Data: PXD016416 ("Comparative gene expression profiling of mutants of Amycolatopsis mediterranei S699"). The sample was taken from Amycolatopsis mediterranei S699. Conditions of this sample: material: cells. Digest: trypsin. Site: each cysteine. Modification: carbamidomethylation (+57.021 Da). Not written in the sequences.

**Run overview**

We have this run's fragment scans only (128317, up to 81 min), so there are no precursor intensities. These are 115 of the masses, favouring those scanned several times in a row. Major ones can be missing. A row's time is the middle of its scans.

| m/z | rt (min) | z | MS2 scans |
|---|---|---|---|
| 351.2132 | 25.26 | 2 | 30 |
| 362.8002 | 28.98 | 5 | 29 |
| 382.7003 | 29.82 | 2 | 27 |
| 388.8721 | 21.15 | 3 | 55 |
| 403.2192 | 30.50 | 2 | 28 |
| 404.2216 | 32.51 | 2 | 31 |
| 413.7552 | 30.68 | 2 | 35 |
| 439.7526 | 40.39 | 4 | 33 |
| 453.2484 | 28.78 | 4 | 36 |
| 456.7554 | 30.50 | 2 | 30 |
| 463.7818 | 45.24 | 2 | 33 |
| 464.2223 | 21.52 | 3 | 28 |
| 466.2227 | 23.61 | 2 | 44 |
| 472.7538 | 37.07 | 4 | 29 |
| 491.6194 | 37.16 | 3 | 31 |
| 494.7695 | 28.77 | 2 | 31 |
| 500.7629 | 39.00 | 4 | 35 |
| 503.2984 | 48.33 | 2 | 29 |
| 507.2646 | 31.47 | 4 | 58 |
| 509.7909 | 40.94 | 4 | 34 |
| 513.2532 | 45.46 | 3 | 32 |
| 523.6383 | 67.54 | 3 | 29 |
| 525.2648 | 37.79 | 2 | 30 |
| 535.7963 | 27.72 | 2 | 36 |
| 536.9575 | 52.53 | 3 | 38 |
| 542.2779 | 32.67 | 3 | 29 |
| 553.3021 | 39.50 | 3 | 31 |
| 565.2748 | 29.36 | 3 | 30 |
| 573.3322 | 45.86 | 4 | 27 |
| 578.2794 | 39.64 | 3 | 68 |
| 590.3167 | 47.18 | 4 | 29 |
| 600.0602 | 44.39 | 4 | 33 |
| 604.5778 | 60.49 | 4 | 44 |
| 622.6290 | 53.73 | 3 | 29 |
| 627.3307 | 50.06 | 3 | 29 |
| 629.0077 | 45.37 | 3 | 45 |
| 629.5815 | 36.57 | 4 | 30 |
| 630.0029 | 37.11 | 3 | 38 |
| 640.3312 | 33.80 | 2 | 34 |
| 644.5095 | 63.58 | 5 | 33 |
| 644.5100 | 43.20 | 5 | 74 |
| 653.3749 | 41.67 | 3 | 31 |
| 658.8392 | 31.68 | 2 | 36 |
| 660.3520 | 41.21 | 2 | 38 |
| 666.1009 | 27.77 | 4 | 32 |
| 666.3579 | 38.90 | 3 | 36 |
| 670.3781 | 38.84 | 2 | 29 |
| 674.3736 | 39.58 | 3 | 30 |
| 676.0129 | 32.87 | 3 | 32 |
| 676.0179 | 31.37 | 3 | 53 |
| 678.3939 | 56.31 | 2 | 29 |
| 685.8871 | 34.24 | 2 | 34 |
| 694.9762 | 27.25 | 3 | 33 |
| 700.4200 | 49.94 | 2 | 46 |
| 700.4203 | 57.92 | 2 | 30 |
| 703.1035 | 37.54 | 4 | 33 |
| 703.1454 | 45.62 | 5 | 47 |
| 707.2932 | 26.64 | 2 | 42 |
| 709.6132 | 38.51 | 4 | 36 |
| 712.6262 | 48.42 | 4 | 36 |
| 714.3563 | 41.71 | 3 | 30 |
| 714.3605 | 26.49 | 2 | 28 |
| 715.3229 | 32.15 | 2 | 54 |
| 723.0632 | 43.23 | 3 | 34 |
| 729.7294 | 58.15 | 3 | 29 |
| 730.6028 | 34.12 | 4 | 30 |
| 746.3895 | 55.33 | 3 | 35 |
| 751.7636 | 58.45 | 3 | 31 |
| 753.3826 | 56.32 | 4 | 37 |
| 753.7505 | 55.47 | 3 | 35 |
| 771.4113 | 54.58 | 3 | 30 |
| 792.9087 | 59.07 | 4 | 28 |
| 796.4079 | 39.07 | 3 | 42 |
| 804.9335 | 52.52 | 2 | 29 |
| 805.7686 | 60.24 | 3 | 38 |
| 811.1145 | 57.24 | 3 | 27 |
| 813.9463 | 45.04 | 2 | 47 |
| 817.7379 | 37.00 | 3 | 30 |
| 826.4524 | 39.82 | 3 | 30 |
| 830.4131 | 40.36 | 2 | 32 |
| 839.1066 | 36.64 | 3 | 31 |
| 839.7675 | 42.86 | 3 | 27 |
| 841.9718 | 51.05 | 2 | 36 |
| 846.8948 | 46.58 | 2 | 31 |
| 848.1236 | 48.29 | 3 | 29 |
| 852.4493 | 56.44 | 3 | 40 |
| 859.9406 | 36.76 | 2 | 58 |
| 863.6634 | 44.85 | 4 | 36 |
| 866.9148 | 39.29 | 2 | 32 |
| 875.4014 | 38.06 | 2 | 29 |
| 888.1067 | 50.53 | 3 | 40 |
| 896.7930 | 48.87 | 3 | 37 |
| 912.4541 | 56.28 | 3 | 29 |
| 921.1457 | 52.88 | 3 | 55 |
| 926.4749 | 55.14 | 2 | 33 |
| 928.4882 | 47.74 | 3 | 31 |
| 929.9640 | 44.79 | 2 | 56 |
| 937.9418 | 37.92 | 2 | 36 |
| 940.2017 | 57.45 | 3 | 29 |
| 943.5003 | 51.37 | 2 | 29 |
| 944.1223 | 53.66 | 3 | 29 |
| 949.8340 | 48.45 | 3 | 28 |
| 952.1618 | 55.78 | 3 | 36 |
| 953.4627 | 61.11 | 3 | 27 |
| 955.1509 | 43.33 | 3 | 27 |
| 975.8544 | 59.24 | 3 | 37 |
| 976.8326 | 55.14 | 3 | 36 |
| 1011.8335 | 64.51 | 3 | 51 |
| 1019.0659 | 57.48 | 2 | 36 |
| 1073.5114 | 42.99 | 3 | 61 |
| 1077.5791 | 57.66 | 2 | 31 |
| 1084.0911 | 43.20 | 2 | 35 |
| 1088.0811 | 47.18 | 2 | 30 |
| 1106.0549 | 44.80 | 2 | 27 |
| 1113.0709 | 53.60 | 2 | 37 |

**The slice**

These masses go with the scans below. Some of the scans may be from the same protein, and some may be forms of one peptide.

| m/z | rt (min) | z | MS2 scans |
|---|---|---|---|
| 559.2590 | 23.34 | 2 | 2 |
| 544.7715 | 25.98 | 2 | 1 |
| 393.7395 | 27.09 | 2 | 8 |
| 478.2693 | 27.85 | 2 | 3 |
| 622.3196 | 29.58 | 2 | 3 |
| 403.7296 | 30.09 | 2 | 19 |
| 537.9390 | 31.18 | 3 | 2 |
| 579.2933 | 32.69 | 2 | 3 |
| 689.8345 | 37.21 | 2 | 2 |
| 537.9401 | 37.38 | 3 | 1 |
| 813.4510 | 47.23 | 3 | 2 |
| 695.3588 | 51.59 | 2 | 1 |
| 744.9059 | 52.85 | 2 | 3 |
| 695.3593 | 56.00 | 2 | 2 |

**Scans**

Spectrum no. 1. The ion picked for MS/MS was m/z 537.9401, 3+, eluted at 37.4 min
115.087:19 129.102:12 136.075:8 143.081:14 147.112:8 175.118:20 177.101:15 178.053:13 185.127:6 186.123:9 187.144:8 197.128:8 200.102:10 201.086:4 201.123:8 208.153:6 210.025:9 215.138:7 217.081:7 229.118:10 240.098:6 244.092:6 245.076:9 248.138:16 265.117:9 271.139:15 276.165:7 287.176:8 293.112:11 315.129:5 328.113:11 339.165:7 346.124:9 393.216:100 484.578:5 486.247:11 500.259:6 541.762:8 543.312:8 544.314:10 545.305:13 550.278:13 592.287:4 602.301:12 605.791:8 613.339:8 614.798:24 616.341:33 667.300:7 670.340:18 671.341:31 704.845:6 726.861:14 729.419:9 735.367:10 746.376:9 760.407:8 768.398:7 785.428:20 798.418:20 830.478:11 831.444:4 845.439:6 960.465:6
ID: AAQLEQADPDELRR
Estimated probability: 99%
Protein: Non-ribosomal peptide synthetase (RAM_31995, A0A9R0P2C7)
Assignments: y1 = 175.118, y4(2+) = 287.176, y6 = 785.428, y6(2+) = 393.216, y8(2+) = 486.247, y9(2+) = 550.278, y10(2+) = 614.798, y11(2+) = 671.341, y12(2+) = 735.367, b2 = 143.081, b3 = 271.139, y6-NH3 = 768.398, y9-NH3(2+) = 541.762, y10-H2O(2+) = 605.791, y12-NH3(2+) = 726.861, a2 = 115.087, internal AQ = 200.102, internal DE-CO = 217.081, internal DE = 245.076, internal QAD = 315.129, internal DPD = 328.113

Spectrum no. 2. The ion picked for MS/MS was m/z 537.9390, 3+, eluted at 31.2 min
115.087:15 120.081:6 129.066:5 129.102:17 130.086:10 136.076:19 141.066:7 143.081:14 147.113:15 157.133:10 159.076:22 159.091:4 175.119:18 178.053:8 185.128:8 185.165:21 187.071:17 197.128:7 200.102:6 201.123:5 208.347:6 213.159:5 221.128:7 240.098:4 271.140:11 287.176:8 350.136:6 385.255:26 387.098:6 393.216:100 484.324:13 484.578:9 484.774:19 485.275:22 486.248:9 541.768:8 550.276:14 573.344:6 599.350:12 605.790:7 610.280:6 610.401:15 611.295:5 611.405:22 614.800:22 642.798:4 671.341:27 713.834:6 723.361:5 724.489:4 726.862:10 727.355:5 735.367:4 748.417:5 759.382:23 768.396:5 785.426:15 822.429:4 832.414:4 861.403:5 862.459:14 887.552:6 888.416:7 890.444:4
The same precursor as scan 1, but 6 min earlier. Shared peaks include scan 1's y4(2+), y6, y6(2+), y8(2+), y9(2+), y10(2+), y11(2+) and y12(2+).
ID: AAQLEQADPDELRR
Estimated probability: 99%
Protein: Non-ribosomal peptide synthetase (RAM_31995, A0A9R0P2C7)
Assignments: y1 = 175.119, y4 = 573.344, y4(2+) = 287.176, y6 = 785.426, y6(2+) = 393.216, y8(2+) = 486.248, y9(2+) = 550.276, y10(2+) = 614.800, y11(2+) = 671.341, y12(2+) = 735.367, b2 = 143.081, b3 = 271.140, y6-NH3 = 768.396, y9-NH3(2+) = 541.768, y10-H2O(2+) = 605.790, y12-NH3(2+) = 726.862, a2 = 115.087

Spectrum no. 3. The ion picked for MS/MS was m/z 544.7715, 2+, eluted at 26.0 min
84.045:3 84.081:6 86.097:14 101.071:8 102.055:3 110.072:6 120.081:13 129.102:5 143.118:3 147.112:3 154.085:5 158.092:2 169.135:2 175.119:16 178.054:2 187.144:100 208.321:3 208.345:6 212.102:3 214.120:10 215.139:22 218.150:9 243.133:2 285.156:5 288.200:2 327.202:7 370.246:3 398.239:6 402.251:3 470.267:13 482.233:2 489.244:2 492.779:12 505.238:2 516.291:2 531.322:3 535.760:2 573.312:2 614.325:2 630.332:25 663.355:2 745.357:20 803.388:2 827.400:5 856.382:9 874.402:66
ID: TIEDGGNGGIR
Estimated probability: 99%
Protein: Integral membrane protein MviN (RAM_47945, A0A9R0UEC5)
Assignments: y1 = 175.119, y2 = 288.200, y4 = 402.251, y5 = 516.291, y6 = 573.312, y7 = 630.332, y8 = 745.357, y9 = 874.402, b2 = 215.139, y1-NH3 = 158.092, y9-H2O = 856.382, a2 = 187.144, p-H2O(2+) = 535.760, internal IE = 243.133, imm E-H2O = 84.045, imm L/I = 86.097, imm E = 102.055

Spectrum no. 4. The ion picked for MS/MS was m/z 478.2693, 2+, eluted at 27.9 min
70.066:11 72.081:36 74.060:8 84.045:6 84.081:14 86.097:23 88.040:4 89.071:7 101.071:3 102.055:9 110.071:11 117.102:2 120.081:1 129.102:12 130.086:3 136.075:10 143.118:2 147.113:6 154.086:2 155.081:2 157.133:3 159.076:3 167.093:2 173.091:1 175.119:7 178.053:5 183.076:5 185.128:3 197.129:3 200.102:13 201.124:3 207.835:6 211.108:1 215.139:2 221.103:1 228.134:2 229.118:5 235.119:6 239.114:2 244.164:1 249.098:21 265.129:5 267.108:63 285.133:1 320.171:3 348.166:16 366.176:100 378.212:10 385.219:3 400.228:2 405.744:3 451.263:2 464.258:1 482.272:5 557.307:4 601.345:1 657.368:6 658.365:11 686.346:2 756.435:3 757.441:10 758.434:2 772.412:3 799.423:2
ID: AQVGSLAPGR
Estimated probability: 90%
Protein: Integral membrane protein MviN (RAM_47945, A0A9R0UEC5)
Assignments: y1 = 175.119, y4 = 400.228, y7 = 657.368, y8 = 756.435, b2 = 200.102, b2-NH3 = 183.076, imm P = 70.066, imm V = 72.081, imm Q-NH3 = 84.045, imm L/I = 86.097, imm Q = 101.071

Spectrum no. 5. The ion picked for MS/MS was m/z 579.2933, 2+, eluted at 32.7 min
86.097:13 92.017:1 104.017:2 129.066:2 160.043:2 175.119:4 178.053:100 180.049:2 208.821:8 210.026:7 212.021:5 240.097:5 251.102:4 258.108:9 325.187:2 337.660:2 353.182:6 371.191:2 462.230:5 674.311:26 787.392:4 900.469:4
ID: EQIIPDTADR
Estimated probability: 99%
Protein: NADH-quinone oxidoreductase subunit H (nuoH, A0A9R0NR00)
Assignments: y1 = 175.119, y4 = 462.230, y6 = 674.311, y6(2+) = 337.660, y7 = 787.392, y8 = 900.469, b2 = 258.108, b3 = 371.191, b2-H2O = 240.097, b3-H2O = 353.182, imm L/I = 86.097

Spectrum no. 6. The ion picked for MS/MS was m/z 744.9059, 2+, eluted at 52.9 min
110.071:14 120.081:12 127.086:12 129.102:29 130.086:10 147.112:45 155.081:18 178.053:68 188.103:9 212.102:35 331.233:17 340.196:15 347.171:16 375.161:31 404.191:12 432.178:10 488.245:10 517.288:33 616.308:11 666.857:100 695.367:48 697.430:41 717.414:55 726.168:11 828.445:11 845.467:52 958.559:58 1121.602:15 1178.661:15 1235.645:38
ID: VGPGGYLQSLADAIK
Estimated probability: 99%
Protein: NADH-quinone oxidoreductase subunit H (nuoH, A0A9R0NR00)
Assignments: y1 = 147.112, y3 = 331.233, y5 = 517.288, y7 = 717.414, y8 = 845.467, y9 = 958.559, y10 = 1121.602, y11 = 1178.661, y12 = 1235.645, y13(2+) = 666.857, y14(2+) = 695.367, y1-NH3 = 130.086, y8-NH3 = 828.445, a2 = 129.102, internal GP-CO = 127.086, internal GP = 155.081, internal GPG = 212.102, internal PGGY = 375.161, internal PGGYL = 488.245, internal PGGYLQ = 616.308

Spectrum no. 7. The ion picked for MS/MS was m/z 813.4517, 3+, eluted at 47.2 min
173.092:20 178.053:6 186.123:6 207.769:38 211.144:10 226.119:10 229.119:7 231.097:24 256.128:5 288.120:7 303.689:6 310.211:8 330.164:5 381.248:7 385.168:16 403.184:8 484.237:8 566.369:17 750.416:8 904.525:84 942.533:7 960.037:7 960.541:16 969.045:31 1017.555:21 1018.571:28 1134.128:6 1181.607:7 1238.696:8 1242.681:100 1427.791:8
ID: TATEVEPLVAGKPQPLLFETAAR
Estimated probability: 90%
Protein: HAD family hydrolase (RAM_30920, A0A9R0P1V8)
Assignments: y9 = 1017.555, y11 = 1242.681, y13 = 1427.791, y17(2+) = 904.525, y18(2+) = 969.045, y19(2+) = 1018.571, b2 = 173.092, b4 = 403.184, y18-H2O(2+) = 960.037, y18-NH3(2+) = 960.541, b3-H2O = 256.128, b4-H2O = 385.168, b5-H2O = 484.237, internal GK = 186.123, internal PL = 211.144, internal PQ = 226.119, internal EV = 229.119, internal TE = 231.097, internal PLV = 310.211, internal TEV = 330.164, internal PLVA = 381.248, internal PLVAGK = 566.369

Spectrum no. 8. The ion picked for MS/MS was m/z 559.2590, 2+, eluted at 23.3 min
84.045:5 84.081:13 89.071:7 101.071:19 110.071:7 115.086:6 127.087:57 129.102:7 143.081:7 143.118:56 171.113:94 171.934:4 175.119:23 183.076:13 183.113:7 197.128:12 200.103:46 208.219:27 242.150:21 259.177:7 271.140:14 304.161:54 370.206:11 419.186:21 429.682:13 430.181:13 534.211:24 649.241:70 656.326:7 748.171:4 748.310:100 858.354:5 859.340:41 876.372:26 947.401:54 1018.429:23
ID: VAAQVDDDER
Estimated probability: 99%
Protein: Uncharacterized protein (RAM_08475, A0A9R0U755)
Assignments: y1 = 175.119, y2 = 304.161, y3 = 419.186, y4 = 534.211, y5 = 649.241, y6 = 748.310, y7 = 876.372, y8 = 947.401, y9 = 1018.429, b2 = 171.113, b3 = 242.150, b4 = 370.206, y7-H2O = 858.354, y7-NH3 = 859.340, y7-H2O(2+) = 429.682, y7-NH3(2+) = 430.181, a2 = 143.118, internal AA-CO = 115.086, internal AA = 143.081, internal AQ = 200.103, internal AAQ = 271.140, imm E-H2O = 84.045, imm Q = 101.071

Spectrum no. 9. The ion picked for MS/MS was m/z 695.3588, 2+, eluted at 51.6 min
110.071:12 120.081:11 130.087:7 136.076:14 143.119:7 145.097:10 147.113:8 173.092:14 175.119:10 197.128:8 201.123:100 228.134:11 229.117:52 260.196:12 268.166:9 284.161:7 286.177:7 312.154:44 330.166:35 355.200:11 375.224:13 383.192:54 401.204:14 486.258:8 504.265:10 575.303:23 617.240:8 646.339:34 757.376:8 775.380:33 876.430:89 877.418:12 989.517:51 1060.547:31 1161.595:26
ID: DLTALTEAAEDLK
Estimated probability: 99%
Protein: HAD family hydrolase (RAM_30920, A0A9R0P1V8)
Assignments: y1 = 147.113, y2 = 260.196, y3 = 375.224, y4 = 504.265, y5 = 575.303, y6 = 646.339, y7 = 775.380, y8 = 876.430, y9 = 989.517, y10 = 1060.547, y11 = 1161.595, b2 = 229.117, b3 = 330.166, b4 = 401.204, y1-NH3 = 130.087, y4-H2O = 486.258, y7-H2O = 757.376, b3-H2O = 312.154, b4-H2O = 383.192, a2 = 201.123, internal TA-CO = 145.097, internal TA = 173.092, internal LTA-H2O = 268.166, internal LTA = 286.177

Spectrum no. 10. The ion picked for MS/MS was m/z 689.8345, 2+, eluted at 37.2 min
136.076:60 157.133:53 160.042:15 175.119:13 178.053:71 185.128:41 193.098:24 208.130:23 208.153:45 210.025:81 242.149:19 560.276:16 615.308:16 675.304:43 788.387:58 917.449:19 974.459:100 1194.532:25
ID: ALGYGELDAEANR
Estimated probability: 99%
Protein: Non-ribosomal peptide synthetase (RAM_31995, A0A9R0P2C7)
Assignments: y1 = 175.119, y5 = 560.276, y6 = 675.304, y7 = 788.387, y9 = 974.459, y11 = 1194.532, b2 = 185.128, b3 = 242.149, a2 = 157.133, imm Y = 136.076

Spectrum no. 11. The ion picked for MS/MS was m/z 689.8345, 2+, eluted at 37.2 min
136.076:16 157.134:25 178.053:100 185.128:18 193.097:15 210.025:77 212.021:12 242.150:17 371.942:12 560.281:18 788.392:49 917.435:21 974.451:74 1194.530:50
The same precursor as scan 10 and at about the same time. The peaks in common include that scan's b2, b3, y5, y7, y9 and y11.
ID: ALGYGELDAEANR
Estimated probability: 99%
Protein: Non-ribosomal peptide synthetase (RAM_31995, A0A9R0P2C7)
Assignments: y5 = 560.281, y7 = 788.392, y8 = 917.435, y9 = 974.451, y11 = 1194.530, b2 = 185.128, b3 = 242.150, a2 = 157.134, imm Y = 136.076

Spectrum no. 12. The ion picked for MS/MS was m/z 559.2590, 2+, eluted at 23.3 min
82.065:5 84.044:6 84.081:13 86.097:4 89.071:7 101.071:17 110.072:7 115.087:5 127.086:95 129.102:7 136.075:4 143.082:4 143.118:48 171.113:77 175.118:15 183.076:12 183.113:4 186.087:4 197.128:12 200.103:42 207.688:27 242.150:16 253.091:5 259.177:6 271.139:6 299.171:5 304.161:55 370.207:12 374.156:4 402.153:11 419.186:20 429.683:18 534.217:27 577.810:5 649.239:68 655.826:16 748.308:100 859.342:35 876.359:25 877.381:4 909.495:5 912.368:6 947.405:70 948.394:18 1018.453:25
Same precursor as scan 8 and at about the same time. The peaks in common include scan 8's y1, y2, y3, y4, y5, y6, y7 and y8.
ID: VAAQVDDDER
Estimated probability: 99%
Protein: Uncharacterized protein (RAM_08475, A0A9R0U755)
Assignments: y1 = 175.118, y2 = 304.161, y3 = 419.186, y4 = 534.217, y5 = 649.239, y6 = 748.308, y7 = 876.359, y8 = 947.405, b2 = 171.113, b3 = 242.150, b4 = 370.207, y7-NH3 = 859.342, y7-H2O(2+) = 429.683, a2 = 143.118, internal AA-CO = 115.087, internal AA = 143.082, internal AQ = 200.103, internal AAQ = 271.139, internal AQV = 299.171, imm E-H2O = 84.044, imm Q = 101.071

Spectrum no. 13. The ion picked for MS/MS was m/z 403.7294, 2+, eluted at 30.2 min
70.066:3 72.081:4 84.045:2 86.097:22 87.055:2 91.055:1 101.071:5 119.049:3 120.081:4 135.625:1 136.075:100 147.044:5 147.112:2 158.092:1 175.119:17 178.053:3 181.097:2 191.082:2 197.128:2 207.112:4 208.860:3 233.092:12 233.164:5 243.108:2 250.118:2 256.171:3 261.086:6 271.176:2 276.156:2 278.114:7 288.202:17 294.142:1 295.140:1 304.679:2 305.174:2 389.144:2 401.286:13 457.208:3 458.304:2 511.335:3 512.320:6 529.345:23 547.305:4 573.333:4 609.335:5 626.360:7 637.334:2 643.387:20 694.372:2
ID: YNAGLIR
Estimated probability: 99%
Protein: Lysozyme (RAM_46375, A0A9R0P7R3)
Assignments: y1 = 175.119, y2 = 288.202, y3 = 401.286, y4 = 458.304, y5 = 529.345, y6 = 643.387, b2 = 278.114, y1-NH3 = 158.092, y2-NH3 = 271.176, y5-NH3 = 512.320, y6-NH3 = 626.360, b2-NH3 = 261.086, b4-NH3 = 389.144, a2 = 250.118, internal NAG = 243.108, imm L/I = 86.097, imm N = 87.055, imm Y = 136.075

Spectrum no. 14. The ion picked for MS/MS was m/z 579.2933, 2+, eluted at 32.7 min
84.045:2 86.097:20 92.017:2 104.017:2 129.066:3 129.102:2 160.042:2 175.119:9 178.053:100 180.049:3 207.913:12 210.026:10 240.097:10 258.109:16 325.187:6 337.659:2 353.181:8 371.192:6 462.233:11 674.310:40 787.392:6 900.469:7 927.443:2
Same precursor as scan 5 and at about the same time. Recurring here: scan 5's b2, b3, y1, y4, y6, y6(2+), y7 and y8.
ID: EQIIPDTADR
Estimated probability: 99%
Protein: NADH-quinone oxidoreductase subunit H (nuoH, A0A9R0NR00)
Assignments: y1 = 175.119, y4 = 462.233, y6 = 674.310, y6(2+) = 337.659, y7 = 787.392, y8 = 900.469, b2 = 258.109, b3 = 371.192, b2-H2O = 240.097, b3-H2O = 353.181, imm E-H2O = 84.045, imm L/I = 86.097

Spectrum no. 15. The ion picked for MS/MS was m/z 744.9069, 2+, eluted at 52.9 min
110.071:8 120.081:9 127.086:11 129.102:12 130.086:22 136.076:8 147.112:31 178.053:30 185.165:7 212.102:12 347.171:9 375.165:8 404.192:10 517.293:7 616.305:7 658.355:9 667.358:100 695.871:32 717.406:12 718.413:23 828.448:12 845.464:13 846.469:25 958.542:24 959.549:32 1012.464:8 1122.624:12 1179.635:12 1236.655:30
The same precursor as scan 6 and at about the same time. Shared peaks include scan 6's y1, y5, y7, y8 and y9.
ID: VGPGGYLQSLADAIK
Estimated probability: 90%
Protein: NADH-quinone oxidoreductase subunit H (nuoH, A0A9R0NR00)
Assignments: y1 = 147.112, y5 = 517.293, y7 = 717.406, y8 = 845.464, y9 = 958.542, y1-NH3 = 130.086, a2 = 129.102, internal GPG = 212.102, internal PGGY = 375.165, internal PGGYLQ = 616.305, imm Y = 136.076

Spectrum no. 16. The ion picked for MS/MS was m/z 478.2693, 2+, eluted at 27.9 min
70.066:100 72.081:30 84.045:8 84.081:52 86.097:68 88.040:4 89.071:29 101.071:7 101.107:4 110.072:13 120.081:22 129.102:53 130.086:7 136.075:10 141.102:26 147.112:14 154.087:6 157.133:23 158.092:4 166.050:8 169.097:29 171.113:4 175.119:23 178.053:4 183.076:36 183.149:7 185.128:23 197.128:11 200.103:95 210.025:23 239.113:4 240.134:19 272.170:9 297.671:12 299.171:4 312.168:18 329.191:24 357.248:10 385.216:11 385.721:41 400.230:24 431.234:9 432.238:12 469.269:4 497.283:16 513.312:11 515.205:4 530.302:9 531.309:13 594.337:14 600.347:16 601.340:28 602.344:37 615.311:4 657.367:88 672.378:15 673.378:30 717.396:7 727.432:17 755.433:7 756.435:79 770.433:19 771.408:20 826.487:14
The same precursor as scan 4 and at about the same time. The peaks in common include scan 4's b2, y1, y4, y7 and y8.
ID: AQVGSLAPGR
Estimated probability: 99%
Protein: Integral membrane protein MviN (RAM_47945, A0A9R0UEC5)
Assignments: y1 = 175.119, y3 = 329.191, y4 = 400.230, y5 = 513.312, y6 = 600.347, y7 = 657.367, y8 = 756.435, b2 = 200.103, b3 = 299.171, y1-NH3 = 158.092, y3-NH3 = 312.168, b2-NH3 = 183.076, internal AP-CO = 141.102, internal AP = 169.097, imm P = 70.066, imm V = 72.081, imm Q-NH3 = 84.045, imm L/I = 86.097, imm Q = 101.071
Probable second peptide in the scan: LAPAAVANAR [z=2] - b2 = 185.128, y4 = 431.234, y5 = 530.302, y6 = 601.340, y7 = 672.378

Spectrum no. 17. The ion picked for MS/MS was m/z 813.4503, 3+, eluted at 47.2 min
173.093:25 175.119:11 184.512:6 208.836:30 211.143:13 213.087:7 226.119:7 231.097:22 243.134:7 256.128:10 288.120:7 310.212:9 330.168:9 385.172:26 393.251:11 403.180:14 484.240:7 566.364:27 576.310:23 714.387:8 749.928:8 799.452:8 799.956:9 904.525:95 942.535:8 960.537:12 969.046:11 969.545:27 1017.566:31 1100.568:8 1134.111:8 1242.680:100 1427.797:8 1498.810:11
Same precursor as scan 7 and at about the same time. The peaks in common include scan 7's b2, b4, y9, y11, y13, y17(2+) and y18(2+).
ID: TATEVEPLVAGKPQPLLFETAAR
Estimated probability: 90%
Protein: HAD family hydrolase (RAM_30920, A0A9R0P1V8)
Assignments: y1 = 175.119, y9 = 1017.566, y11 = 1242.680, y13 = 1427.797, y14 = 1498.810, y14(2+) = 749.928, y15(2+) = 799.452, y17(2+) = 904.525, y18(2+) = 969.046, b2 = 173.093, b4 = 403.180, y18-NH3(2+) = 960.537, b3-H2O = 256.128, b4-H2O = 385.172, b5-H2O = 484.240, internal PL = 211.143, internal TE-H2O = 213.087, internal PQ = 226.119, internal TE = 231.097, internal PLV = 310.212, internal TEV = 330.168, internal PLVAGK = 566.364, y15(2+)+i = 799.956

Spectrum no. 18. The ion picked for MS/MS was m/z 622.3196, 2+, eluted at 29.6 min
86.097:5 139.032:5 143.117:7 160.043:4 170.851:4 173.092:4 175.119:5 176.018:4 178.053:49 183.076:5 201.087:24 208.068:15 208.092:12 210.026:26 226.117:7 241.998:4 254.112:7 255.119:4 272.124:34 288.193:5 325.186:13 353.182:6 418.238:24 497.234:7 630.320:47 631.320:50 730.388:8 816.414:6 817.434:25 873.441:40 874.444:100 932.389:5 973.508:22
ID: EAAVGSVPDAATR
Estimated probability: 99%
Protein: NADH-quinone oxidoreductase subunit H (nuoH, A0A9R0NR00)
Assignments: y1 = 175.119, y4 = 418.238, y6 = 630.320, y8 = 816.414, y9 = 873.441, b2 = 201.087, b3 = 272.124, b2-H2O = 183.076, b3-H2O = 254.112, b4-H2O = 353.182, b6-H2O = 497.234, a2 = 173.092

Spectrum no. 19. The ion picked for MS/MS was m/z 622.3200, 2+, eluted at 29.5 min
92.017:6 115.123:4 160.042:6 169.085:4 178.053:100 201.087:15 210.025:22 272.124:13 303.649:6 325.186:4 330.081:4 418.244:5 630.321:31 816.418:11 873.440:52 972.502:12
The same precursor as scan 18 and at about the same time. Shared peaks include scan 18's b2, b3, y4, y6, y8 and y9.
ID: EAAVGSVPDAATR
Estimated probability: 99%
Protein: NADH-quinone oxidoreductase subunit H (nuoH, A0A9R0NR00)
Assignments: y4 = 418.244, y6 = 630.321, y8 = 816.418, y9 = 873.440, y10 = 972.502, b2 = 201.087, b3 = 272.124

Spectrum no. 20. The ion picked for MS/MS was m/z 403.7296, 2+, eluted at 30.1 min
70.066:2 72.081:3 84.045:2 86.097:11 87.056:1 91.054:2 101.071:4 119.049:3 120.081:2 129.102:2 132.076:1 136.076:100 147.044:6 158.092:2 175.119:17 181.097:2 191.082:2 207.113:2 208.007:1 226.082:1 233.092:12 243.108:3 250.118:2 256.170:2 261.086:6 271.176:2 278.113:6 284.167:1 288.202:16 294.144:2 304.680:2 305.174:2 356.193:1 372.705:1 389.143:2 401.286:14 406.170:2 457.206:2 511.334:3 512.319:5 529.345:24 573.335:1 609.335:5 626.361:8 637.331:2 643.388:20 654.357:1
The same precursor as scan 13 and at about the same time. The peaks in common include scan 13's b2, y1, y2, y3, y5 and y6.
ID: YNAGLIR
Estimated probability: 98%
Protein: Lysozyme (RAM_46375, A0A9R0P7R3)
Assignments: y1 = 175.119, y2 = 288.202, y3 = 401.286, y5 = 529.345, y6 = 643.388, b2 = 278.113, b4 = 406.170, y1-NH3 = 158.092, y2-NH3 = 271.176, y5-NH3 = 512.319, y6-NH3 = 626.361, b2-NH3 = 261.086, b4-NH3 = 389.143, a2 = 250.118, internal NAG = 243.108, internal NAGL = 356.193, imm L/I = 86.097, imm N = 87.056, imm Y = 136.076

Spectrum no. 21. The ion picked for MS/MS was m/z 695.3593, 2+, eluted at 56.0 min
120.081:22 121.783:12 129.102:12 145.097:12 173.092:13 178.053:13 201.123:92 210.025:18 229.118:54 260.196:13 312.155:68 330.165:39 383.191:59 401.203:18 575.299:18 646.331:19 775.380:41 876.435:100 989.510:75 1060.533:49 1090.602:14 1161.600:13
Same precursor as scan 9, but 4 min later. The peaks in common include that scan's y2, y5, y6, y7, y8, y9, y10 and y11.
ID: DLTALTEAAEDLK
Estimated probability: 99%
Protein: HAD family hydrolase (RAM_30920, A0A9R0P1V8)
Assignments: y2 = 260.196, y5 = 575.299, y6 = 646.331, y7 = 775.380, y8 = 876.435, y9 = 989.510, y10 = 1060.533, y11 = 1161.600, b2 = 229.118, b3 = 330.165, b4 = 401.203, y1-H2O = 129.102, b3-H2O = 312.155, b4-H2O = 383.191, a2 = 201.123, internal TA-CO = 145.097, internal TA = 173.092

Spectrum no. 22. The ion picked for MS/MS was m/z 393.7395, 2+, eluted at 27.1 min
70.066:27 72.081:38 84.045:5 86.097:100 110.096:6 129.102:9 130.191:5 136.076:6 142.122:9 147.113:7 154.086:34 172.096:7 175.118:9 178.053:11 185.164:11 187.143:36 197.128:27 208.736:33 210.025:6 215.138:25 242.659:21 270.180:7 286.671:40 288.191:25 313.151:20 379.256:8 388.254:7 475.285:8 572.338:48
ID: LTPSGALK
Estimated probability: 95%
Protein: Integral membrane protein MviN (RAM_47945, A0A9R0UEC5)
Assignments: y1 = 147.113, y4 = 388.254, y5 = 475.285, y6 = 572.338, y6(2+) = 286.671, b2 = 215.138, y1-H2O = 129.102, b2-H2O = 197.128, a2 = 187.143, internal PSGA = 313.151, imm P = 70.066, imm L/I = 86.097

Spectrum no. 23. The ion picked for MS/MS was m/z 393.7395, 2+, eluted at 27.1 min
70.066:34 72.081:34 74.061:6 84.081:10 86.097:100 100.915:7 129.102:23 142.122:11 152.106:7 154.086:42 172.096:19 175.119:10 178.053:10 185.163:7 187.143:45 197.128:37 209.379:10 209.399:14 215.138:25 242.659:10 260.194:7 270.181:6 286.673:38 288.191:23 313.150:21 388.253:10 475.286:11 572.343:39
Same precursor as scan 22 and at about the same time. Recurring here: scan 22's b2, y4, y5, y6 and y6(2+).
ID: LTPSGALK
Estimated probability: 98%
Protein: Integral membrane protein MviN (RAM_47945, A0A9R0UEC5)
Assignments: y2 = 260.194, y4 = 388.253, y5 = 475.286, y6 = 572.343, y6(2+) = 286.673, b2 = 215.138, y1-H2O = 129.102, b2-H2O = 197.128, a2 = 187.143, internal PSGA = 313.150, imm P = 70.066, imm T = 74.061, imm K-NH3 = 84.081, imm L/I = 86.097

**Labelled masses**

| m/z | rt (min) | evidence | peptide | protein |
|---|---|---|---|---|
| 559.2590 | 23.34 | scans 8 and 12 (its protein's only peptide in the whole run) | VAAQVDDDER | Uncharacterized protein (A0A9R0U755) (rests on one peptide) |
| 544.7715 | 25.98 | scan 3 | TIEDGGNGGIR | Integral membrane protein MviN (A0A9R0UEC5) |
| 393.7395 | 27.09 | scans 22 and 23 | LTPSGALK | Integral membrane protein MviN (A0A9R0UEC5) |
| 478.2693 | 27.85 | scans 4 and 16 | AQVGSLAPGR | Integral membrane protein MviN (A0A9R0UEC5) |
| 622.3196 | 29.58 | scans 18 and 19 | EAAVGSVPDAATR | nuoH |
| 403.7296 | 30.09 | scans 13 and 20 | YNAGLIR | Lysozyme (A0A9R0P7R3) |
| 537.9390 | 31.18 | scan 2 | AAQLEQADPDELRR | Non-ribosomal peptide synthetase (A0A9R0P2C7) |
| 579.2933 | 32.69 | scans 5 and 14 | EQIIPDTADR | nuoH |
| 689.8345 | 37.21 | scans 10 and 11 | ALGYGELDAEANR | Non-ribosomal peptide synthetase (A0A9R0P2C7) |
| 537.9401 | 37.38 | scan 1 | AAQLEQADPDELRR | Non-ribosomal peptide synthetase (A0A9R0P2C7) |
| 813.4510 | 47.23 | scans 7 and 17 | TATEVEPLVAGKPQPLLFETAAR | HAD family hydrolase (A0A9R0P1V8) |
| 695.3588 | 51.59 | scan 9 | DLTALTEAAEDLK | HAD family hydrolase (A0A9R0P1V8) |
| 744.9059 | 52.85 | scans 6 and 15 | VGPGGYLQSLADAIK | nuoH |
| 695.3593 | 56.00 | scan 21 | DLTALTEAAEDLK | HAD family hydrolase (A0A9R0P1V8) |

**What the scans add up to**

- Scans 1, 2, 10 and 11: 2 peptides of Non-ribosomal peptide synthetase (RAM_31995, A0A9R0P2C7). These scans cover residues 1112-1124 and 1656-1669 of its 1698 residues.
- Scans 3, 4, 16, 22 and 23: 3 peptides of Integral membrane protein MviN (RAM_47945, A0A9R0UEC5). These scans cover residues 18-27, 176-183 and 255-265 of its 531 residues.
- Scans 5, 6, 14, 15, 18 and 19: 3 peptides of NADH-quinone oxidoreductase subunit H (nuoH, A0A9R0NR00). These scans cover residues 7-19, 69-83 and 88-97 of its 449 residues.
- Scans 7, 9, 17 and 21: 2 peptides of HAD family hydrolase (RAM_30920, A0A9R0P1V8). These scans cover residues 179-201 and 257-269 of its 321 residues.